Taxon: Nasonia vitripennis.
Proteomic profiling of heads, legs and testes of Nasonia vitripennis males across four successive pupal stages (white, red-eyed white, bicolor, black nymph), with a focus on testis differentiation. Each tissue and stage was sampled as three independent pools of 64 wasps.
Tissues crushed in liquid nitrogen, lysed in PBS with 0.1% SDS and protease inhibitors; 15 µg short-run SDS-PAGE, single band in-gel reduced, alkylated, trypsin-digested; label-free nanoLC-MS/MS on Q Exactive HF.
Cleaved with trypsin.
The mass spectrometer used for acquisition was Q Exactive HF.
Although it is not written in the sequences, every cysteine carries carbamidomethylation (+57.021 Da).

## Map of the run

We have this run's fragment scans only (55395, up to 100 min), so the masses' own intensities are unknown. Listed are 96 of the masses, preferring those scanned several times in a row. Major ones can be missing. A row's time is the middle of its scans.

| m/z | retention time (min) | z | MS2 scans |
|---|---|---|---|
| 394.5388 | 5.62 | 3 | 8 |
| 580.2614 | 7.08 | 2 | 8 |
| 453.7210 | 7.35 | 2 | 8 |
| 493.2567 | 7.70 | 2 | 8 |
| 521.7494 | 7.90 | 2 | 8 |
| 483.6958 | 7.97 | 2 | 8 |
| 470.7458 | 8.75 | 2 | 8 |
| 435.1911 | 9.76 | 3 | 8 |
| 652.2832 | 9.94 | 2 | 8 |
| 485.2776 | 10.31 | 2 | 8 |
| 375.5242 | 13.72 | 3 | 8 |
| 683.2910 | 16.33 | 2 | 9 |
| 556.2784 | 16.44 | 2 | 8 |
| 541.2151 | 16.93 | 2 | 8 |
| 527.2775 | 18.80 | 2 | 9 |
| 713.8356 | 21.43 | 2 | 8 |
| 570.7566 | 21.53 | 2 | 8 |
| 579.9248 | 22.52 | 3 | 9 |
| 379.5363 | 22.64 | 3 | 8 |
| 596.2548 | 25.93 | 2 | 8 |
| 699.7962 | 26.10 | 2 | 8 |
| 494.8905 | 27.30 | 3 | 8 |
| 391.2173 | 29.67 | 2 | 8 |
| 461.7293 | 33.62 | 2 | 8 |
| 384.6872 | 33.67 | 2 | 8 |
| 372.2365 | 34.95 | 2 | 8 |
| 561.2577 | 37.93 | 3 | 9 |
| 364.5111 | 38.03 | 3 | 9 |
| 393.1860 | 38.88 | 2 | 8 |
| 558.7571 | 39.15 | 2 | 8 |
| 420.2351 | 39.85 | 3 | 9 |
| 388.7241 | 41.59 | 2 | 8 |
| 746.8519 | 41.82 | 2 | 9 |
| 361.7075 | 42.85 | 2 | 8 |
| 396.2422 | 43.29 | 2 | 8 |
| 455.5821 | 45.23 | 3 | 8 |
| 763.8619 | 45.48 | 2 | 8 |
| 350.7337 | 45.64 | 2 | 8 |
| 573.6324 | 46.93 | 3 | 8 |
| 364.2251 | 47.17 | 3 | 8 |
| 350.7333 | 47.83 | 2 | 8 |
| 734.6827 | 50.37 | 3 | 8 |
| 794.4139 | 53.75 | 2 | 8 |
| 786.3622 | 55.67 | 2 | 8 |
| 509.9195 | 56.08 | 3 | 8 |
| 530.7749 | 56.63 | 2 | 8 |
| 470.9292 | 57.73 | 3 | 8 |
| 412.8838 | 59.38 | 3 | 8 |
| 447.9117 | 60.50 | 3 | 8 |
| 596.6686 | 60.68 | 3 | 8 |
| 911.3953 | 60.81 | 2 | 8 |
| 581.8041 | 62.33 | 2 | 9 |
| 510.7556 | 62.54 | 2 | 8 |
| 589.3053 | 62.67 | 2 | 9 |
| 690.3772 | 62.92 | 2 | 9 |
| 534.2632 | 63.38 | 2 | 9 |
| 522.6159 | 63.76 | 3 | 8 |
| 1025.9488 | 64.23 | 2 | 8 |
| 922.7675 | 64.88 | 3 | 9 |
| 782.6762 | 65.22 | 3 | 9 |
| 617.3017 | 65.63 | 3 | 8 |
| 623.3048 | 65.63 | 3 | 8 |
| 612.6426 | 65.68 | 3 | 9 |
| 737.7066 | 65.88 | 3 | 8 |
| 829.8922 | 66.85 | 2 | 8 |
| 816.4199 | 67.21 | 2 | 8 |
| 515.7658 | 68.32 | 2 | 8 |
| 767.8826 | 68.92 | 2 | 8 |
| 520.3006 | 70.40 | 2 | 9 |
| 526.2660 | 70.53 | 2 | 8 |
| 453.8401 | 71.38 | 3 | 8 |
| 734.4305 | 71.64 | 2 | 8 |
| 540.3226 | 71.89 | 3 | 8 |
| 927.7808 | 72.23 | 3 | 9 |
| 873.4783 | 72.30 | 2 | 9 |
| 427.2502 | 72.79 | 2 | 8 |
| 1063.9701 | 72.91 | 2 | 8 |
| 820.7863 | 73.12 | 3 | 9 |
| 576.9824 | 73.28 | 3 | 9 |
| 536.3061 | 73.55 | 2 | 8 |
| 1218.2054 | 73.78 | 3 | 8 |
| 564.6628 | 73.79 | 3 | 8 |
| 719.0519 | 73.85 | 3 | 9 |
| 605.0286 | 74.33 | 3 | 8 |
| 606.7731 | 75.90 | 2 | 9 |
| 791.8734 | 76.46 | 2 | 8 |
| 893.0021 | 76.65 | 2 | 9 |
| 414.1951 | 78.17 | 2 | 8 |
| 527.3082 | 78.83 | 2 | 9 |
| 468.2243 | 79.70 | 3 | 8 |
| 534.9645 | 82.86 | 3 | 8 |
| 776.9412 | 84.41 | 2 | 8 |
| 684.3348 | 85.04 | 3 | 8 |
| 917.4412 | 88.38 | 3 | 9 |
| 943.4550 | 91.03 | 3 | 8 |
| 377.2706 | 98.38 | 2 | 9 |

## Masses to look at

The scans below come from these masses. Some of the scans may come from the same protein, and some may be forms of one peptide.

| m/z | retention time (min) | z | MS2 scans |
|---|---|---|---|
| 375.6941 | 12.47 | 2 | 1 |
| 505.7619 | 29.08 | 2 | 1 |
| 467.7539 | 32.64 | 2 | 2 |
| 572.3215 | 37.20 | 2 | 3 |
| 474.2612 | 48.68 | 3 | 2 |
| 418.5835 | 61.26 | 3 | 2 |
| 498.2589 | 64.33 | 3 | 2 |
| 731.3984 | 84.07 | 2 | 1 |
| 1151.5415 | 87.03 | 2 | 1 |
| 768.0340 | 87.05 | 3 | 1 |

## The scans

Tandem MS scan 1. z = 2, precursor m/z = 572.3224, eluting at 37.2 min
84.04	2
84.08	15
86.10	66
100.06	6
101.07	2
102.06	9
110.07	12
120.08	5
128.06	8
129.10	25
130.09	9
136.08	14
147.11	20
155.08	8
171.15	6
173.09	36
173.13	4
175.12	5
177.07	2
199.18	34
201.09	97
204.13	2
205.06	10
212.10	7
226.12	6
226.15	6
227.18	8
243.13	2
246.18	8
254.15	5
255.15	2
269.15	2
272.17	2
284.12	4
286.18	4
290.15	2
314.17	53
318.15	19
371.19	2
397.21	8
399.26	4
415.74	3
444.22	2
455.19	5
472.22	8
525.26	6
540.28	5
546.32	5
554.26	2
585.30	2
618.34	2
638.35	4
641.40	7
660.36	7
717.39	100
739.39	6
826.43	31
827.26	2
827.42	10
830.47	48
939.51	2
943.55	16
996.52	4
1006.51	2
Assignments:
y1 +K: 147.11
y2 +V: 246.18
y5 +SNV: 546.32
y6 +N: 660.36
y7 +G: 717.39
y8 +I: 830.47
y8^2+: 415.74
y9 +L: 943.55
b2 +AE: 201.09
b3 +L: 314.17
y1-H2O: 129.10
y1-NH3: 130.09
a2: 173.09
a3: 286.18
internal-LI-CO: 199.18
internal-LI: 227.18
internal-EL: 243.13
Imm-E-H2O: 84.04
Imm-K-NH3: 84.08
Imm-L/I: 86.10
Imm-E: 102.06
Ranking: {"AELIGNSNVVK": "confident, 99%"}

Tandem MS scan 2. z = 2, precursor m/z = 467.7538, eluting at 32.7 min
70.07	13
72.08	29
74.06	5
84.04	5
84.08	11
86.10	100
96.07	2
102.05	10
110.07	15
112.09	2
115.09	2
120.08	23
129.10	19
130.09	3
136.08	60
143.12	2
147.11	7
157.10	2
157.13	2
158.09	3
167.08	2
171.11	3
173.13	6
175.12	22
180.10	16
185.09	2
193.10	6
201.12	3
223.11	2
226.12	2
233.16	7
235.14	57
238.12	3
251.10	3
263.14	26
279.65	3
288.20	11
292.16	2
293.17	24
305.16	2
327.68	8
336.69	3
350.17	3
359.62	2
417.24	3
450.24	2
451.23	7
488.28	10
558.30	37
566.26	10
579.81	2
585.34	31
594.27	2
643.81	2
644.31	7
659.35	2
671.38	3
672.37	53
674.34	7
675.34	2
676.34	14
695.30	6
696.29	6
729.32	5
Assignments:
y1 +R: 175.12
y2 +I: 288.20
y3 +E: 417.24
y4 +A: 488.28
y5 +P: 585.34
y5^2+: 293.17
y6 +S: 672.37
y6^2+: 336.69
b2 +VY: 263.14
b3 +S: 350.17
y1-NH3: 158.09
y6-H2O^2+: 327.68
a2: 235.14
internal-SP-CO: 157.10
internal-SP-H2O: 167.08
internal-SP: 185.09
internal-YS-CO: 223.11
internal-YS: 251.10
Imm-P: 70.07
Imm-V: 72.08
Imm-E-H2O: 84.04
Imm-L/I: 86.10
Imm-E: 102.05
Imm-R-NH3: 112.09
Imm-Y: 136.08
Ranking: {"VYSPAEIR": "confident, 99%"}

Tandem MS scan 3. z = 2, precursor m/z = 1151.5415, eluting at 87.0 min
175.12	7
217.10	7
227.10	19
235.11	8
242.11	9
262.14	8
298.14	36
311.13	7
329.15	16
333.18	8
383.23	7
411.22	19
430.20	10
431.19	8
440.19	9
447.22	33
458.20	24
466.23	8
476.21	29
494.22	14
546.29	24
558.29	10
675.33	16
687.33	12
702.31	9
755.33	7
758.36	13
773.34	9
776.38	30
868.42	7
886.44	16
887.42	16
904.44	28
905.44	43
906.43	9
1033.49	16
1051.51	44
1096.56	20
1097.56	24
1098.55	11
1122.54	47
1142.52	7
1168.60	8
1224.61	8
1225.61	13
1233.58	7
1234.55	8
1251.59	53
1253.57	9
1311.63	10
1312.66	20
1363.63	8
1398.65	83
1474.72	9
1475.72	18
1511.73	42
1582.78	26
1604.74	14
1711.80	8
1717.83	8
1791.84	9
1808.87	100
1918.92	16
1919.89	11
Assignments:
y2 +DK: 262.14
y3 +A: 333.18
y4 +N: 447.22
y5 +V: 546.29
y6 +E: 675.33
y7 +T: 776.38
y10 +AFQ: 1122.54
y13 +LFE: 1511.73
y14 +A: 1582.78
y15 +E: 1711.80
y16 +P: 1808.87
b2 +FS: 235.11
b5 +TGT: 494.22
b9: 904.44
b10 +F: 1051.51
b12 +EA: 1251.59
b13 +F: 1398.65
y7-H2O: 758.36
y8-NH3: 887.42
y11-NH3: 1234.55
y16-NH3: 1791.84
b2-H2O: 217.10
b5-H2O: 476.21
b7-H2O: 702.31
b8-H2O: 773.34
b9-H2O: 886.44
b10-H2O: 1033.49
b12-H2O: 1233.58
a5: 466.23
internal-PE: 227.10
internal-PEA: 298.14
internal-PEAL: 411.22
internal-PEALF: 558.29
internal-PEALFE: 687.33
Ranking: {"FSTGTPEALFEAFQTEVNADK": "probable, 90%"}

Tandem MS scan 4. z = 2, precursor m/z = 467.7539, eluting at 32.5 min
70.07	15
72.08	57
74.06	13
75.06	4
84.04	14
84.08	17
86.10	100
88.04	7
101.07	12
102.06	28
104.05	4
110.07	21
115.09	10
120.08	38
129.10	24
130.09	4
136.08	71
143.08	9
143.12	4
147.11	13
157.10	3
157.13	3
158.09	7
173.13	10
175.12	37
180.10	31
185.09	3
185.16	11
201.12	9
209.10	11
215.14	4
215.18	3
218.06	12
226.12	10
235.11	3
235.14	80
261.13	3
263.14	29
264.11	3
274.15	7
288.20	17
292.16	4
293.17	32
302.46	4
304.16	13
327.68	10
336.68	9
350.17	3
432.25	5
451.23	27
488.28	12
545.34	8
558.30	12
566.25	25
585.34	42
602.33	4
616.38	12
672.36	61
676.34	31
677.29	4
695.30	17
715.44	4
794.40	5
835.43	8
The same precursor as scan 2 and at about the same time. The peaks in common include scan 2's b3, y1, y2, y4, y5, y5^2+, y6 and y6^2+.
Assignments:
y1 +R: 175.12
y2 +I: 288.20
y4 +AE: 488.28
y5 +P: 585.34
y5^2+: 293.17
y6 +S: 672.36
y6^2+: 336.68
y7 +Y: 835.43
b2 +VY: 263.14
b3 +S: 350.17
y1-NH3: 158.09
y6-H2O^2+: 327.68
a2: 235.14
internal-SP-CO: 157.10
internal-SP: 185.09
Imm-P: 70.07
Imm-V: 72.08
Imm-E-H2O: 84.04
Imm-L/I: 86.10
Imm-E: 102.06
Imm-Y: 136.08
Ranking: {"VYSPAEIR": "confident, 99%"}

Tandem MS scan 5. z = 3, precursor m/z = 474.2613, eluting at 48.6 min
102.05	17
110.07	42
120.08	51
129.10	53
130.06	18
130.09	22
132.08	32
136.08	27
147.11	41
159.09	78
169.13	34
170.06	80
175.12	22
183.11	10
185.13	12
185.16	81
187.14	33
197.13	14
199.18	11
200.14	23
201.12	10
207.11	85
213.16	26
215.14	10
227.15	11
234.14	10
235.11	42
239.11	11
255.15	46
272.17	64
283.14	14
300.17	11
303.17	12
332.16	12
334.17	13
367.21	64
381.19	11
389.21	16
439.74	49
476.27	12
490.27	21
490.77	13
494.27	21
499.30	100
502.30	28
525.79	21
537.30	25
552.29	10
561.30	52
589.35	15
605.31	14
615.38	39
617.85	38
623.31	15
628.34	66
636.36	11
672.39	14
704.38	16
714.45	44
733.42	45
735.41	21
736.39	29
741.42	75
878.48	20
Assignments:
y1 +R: 175.12
y3 +GA: 303.17
y5 +PV: 499.30
y6 +E: 628.34
y7 +L: 741.42
y8 +H: 878.48
y8^2+: 439.74
y10^2+ +AT: 525.79
y11^2+ +A: 561.30
y12^2+ +L: 617.85
b2 +WL: 300.17
y11-H2O^2+: 552.29
a2: 272.17
internal-AATH: 381.19
Imm-E: 102.05
Imm-H: 110.07
Imm-W: 159.09
Ranking: {"WLAATHLEPVGAR": "confident, 99%"}
Apparently also in the isolation window: SFVLINQK/2 at m/z 474.78, with y1 147.11, b2 235.11, b3 334.17, y3 389.21, y4 502.30, y5 615.38, y6 714.45

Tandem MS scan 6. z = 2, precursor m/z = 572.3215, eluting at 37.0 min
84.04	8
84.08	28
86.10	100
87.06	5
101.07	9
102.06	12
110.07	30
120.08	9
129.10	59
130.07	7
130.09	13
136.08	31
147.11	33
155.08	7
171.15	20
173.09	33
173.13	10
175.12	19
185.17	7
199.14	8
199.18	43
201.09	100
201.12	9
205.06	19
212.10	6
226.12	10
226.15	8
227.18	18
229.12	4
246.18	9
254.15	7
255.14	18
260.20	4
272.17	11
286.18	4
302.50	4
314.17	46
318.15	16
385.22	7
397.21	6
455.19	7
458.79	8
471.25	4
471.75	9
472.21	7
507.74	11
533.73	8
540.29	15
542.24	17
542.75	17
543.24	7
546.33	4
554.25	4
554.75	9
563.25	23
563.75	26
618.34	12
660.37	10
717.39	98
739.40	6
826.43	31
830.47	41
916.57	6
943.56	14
The same precursor as scan 1 and at about the same time. The peaks in common include scan 1's b3, y1, y2, y5, y6, y7, y8 and y9.
Assignments:
y1 +K: 147.11
y2 +V: 246.18
y5 +SNV: 546.33
y6 +N: 660.37
y7 +G: 717.39
y8 +I: 830.47
y9 +L: 943.56
b2 +AE: 201.09
b3 +L: 314.17
y1-H2O: 129.10
y1-NH3: 130.09
a2: 173.09
a3: 286.18
internal-VV-CO: 171.15
internal-VV: 199.14
internal-LI-CO: 199.18
internal-LI: 227.18
Imm-E-H2O: 84.04
Imm-K-NH3: 84.08
Imm-L/I: 86.10
Imm-N: 87.06
Imm-E: 102.06
Ranking: {"AELIGNSNVVK": "confident, 99%"}

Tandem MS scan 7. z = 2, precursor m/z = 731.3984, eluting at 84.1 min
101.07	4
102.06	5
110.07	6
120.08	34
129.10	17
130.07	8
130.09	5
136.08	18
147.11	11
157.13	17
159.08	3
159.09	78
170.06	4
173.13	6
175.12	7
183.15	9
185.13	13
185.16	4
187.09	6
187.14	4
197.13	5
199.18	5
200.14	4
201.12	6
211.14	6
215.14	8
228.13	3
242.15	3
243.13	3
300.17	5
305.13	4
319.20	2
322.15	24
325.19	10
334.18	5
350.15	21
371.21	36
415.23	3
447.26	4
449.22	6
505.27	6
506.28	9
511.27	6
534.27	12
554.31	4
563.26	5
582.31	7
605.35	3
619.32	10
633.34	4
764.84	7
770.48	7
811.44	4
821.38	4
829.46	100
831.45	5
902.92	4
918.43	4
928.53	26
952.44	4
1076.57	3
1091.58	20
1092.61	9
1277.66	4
Assignments:
y1 +K: 147.11
y3 +AT: 319.20
y4 +W: 505.27
y5 +N: 619.32
y7 +PI: 829.46
y7^2+: 415.23
y8 +V: 928.53
y9 +Y: 1091.58
y10 +W: 1277.66
b2 +AL: 185.13
b3 +W: 371.21
b4 +Y: 534.27
b5 +V: 633.34
y1-H2O: 129.10
y1-NH3: 130.09
y7-H2O: 811.44
a2: 157.13
a4: 506.28
a5: 605.35
internal-PI-CO: 183.15
internal-VP: 197.13
internal-IN-CO: 200.14
internal-PI: 211.14
internal-IN: 228.13
internal-WY-CO: 322.15
internal-PIN: 325.19
internal-WY: 350.15
internal-WYV: 449.22
internal-PINW: 511.27
internal-PINWA: 582.31
Imm-Y: 136.08
Imm-W: 159.09
Ranking: {"ALWYVPINWATK": "confident, 99%"}

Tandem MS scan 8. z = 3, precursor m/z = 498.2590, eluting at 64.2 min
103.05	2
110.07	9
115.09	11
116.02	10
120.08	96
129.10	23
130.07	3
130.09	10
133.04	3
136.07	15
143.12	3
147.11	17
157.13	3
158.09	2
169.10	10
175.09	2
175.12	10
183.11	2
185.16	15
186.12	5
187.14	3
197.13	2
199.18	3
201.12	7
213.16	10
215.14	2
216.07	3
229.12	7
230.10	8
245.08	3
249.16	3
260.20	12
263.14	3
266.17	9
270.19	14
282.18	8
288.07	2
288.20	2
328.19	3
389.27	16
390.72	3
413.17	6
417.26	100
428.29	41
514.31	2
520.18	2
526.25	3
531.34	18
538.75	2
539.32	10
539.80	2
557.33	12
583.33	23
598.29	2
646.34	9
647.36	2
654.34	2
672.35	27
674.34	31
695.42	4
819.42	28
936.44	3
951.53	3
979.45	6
Assignments:
y1 +K: 147.11
y2 +L: 260.20
y4 +PA: 428.29
y5 +E: 557.33
y6 +D: 672.35
y7 +F: 819.42
y8 +C: 979.45
b2 +RL: 270.19
b3 +F: 417.26
b4 +P: 514.31
b5 +C: 674.34
b7 +FD: 936.44
y1-H2O: 129.10
y1-NH3: 130.09
y5-H2O: 539.32
y6-H2O: 654.34
a3: 389.27
internal-PA: 169.10
internal-DE: 245.08
internal-PAL: 282.18
internal-DEPA: 413.17
internal-PCFD: 520.18
Imm-F: 120.08
Imm-C(cam): 133.04
Ranking: {"RLFPCFDEPALK": "confident, 99%"}

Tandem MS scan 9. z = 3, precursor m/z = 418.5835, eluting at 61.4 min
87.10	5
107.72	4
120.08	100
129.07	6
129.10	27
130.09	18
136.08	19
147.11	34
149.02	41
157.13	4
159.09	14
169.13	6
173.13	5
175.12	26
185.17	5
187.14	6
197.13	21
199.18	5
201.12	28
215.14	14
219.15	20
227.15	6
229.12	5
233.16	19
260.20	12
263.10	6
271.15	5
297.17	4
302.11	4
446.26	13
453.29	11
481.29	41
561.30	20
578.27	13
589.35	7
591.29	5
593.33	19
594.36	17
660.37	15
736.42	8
Assignments:
y1 +K: 147.11
y2 +I: 260.20
y4 +DW: 561.30
y5 +V: 660.37
b2 +NR: 271.15
b4 +PI: 481.29
b5 +I: 594.36
y1-H2O: 129.10
y1-NH3: 130.09
a4: 453.29
Imm-W: 159.09
Ranking: {"NRPIIVDWIK": "confident, 99%"}

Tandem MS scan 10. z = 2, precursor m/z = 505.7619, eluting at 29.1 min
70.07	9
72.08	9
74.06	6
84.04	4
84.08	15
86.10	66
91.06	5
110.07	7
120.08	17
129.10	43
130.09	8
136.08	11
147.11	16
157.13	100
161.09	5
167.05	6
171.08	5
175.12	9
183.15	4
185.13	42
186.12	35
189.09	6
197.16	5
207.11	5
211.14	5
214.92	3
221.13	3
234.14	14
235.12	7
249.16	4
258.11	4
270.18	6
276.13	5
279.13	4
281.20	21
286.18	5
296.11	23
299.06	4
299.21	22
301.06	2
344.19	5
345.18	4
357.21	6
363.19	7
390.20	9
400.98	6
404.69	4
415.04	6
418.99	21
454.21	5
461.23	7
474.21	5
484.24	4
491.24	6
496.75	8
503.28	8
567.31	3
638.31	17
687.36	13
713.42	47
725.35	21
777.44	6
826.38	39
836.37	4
Assignments:
y1 +K: 147.11
y2 +S: 234.14
y3 +E: 363.19
y4 +Q: 491.24
y5 +F: 638.31
y6 +S: 725.35
b2 +AL: 185.13
b3 +T: 286.18
y1-H2O: 129.10
y1-NH3: 130.09
y3-H2O: 345.18
y4-NH3: 474.21
y7-H2O^2+: 404.69
y8-H2O^2+: 461.23
a2: 157.13
parent-H2O^2+: 496.75
internal-TS-CO: 161.09
internal-TS-H2O: 171.08
internal-TS: 189.09
internal-QE: 258.11
internal-FQ: 276.13
Imm-T: 74.06
Imm-E-H2O: 84.04
Imm-K-NH3: 84.08
Imm-L/I: 86.10
Imm-F: 120.08
Ranking: {"ALTSFQESK": "confident, 99%"}
Apparently also in the isolation window: GKLPIINEK/2 at m/z 506.31, with b2 186.12, b3 299.21, y3 390.20, y4 503.28, y6 713.42

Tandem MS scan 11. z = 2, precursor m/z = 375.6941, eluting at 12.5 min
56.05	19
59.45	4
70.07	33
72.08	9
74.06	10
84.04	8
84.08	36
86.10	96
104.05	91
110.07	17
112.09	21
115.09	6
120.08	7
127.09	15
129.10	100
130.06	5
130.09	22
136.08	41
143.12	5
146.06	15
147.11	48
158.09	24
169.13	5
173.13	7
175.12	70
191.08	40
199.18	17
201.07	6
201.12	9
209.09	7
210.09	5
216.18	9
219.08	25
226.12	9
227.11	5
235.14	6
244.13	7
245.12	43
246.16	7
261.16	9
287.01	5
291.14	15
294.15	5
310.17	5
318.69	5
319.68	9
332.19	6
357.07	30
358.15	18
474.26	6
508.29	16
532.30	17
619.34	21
Assignments:
y1 +K: 147.11
y2 +N: 261.16
y3 +A: 332.19
y5 +SL: 532.30
y6 +S: 619.34
y6^2+: 310.17
b2 +MS: 219.08
y1-H2O: 129.10
y1-NH3: 130.09
y2-NH3: 244.13
b2-H2O: 201.07
a2: 191.08
Imm-K-NH3: 84.08
Imm-L/I: 86.10
Imm-M: 104.05
Ranking: {"MSSLANK": "confident, 98%"}

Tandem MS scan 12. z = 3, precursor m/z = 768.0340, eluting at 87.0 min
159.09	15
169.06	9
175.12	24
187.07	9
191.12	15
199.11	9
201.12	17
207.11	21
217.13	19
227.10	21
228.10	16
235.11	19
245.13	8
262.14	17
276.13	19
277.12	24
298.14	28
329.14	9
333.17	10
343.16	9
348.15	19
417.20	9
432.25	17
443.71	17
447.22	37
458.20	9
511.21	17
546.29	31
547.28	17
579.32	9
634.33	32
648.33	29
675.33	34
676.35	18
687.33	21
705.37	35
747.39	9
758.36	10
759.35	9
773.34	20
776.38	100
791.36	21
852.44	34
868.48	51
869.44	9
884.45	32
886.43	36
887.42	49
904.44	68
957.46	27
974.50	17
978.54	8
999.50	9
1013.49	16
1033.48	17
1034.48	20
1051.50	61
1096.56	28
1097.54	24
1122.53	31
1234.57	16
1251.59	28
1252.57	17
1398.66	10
The same neutral mass as scan 3, at another charge and at about the same time. The peaks in common include scan 3's b13, y2, y3, y4, y5, y6, y7 and y10.
Assignments:
y2 +DK: 262.14
y3 +A: 333.17
y4 +N: 447.22
y5 +V: 546.29
y6 +E: 675.33
y7 +T: 776.38
y10 +AFQ: 1122.53
y19^2+: 1034.48
b2 +FS: 235.11
b8: 791.36
b9 +L: 904.44
b10 +F: 1051.50
b12 +EA: 1251.59
b13 +F: 1398.66
y7-H2O: 758.36
y7-NH3: 759.35
y8-NH3: 887.42
y8-H2O^2+: 443.71
y11-NH3: 1234.57
b8-H2O: 773.34
b9-H2O: 886.43
b10-H2O: 1033.48
a2: 207.11
internal-AD: 187.07
internal-TP: 199.11
internal-PE: 227.10
internal-FQ: 276.13
internal-FE: 277.12
internal-PEA: 298.14
internal-EVN: 343.16
internal-FEA: 348.15
internal-PEALFE: 687.33
Ranking: {"FSTGTPEALFEAFQTEVNADK": "confident, 99%"}

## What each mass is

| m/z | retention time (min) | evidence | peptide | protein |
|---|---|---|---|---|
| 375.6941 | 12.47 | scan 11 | MSSLANK | Aminopeptidase N (A0A7M7QIJ2) |
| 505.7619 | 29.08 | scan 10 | ALTSFQESK | Aminopeptidase N (A0A7M7QIJ2) |
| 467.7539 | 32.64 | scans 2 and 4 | VYSPAEIR | Aminopeptidase N (A0A7M7QIJ2) |
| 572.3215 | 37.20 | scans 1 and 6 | AELIGNSNVVK | Aminopeptidase N (A0A7M7QIJ2) |
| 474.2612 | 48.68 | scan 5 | WLAATHLEPVGAR | Aminopeptidase N (A0A7M7QIJ2) |
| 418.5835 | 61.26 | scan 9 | NRPIIVDWIK | Aminopeptidase N (A0A7M7QIJ2) |
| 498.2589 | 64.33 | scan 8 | RLFPCFDEPALK | Aminopeptidase N (A0A7M7QIJ2) |
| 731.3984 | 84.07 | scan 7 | ALWYVPINWATK | Aminopeptidase N (A0A7M7QIJ2) |
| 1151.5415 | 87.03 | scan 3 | FSTGTPEALFEAFQTEVNADK | Aminopeptidase N (A0A7M7QIJ2) |
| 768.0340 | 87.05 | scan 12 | FSTGTPEALFEAFQTEVNADK | Aminopeptidase N (A0A7M7QIJ2) |

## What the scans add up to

- Scans 1, 2, 3, 4, 5, 6, 7, 8, 9, 10, 11 and 12: 9 peptides of Aminopeptidase N (A0A7M7QIJ2). These scans cover residues 782-790, 890-899, 1039-1063, 1198-1204, 1284-1291, 1331-1351, 1375-1385 and 1403-1414 of its 2692 residues.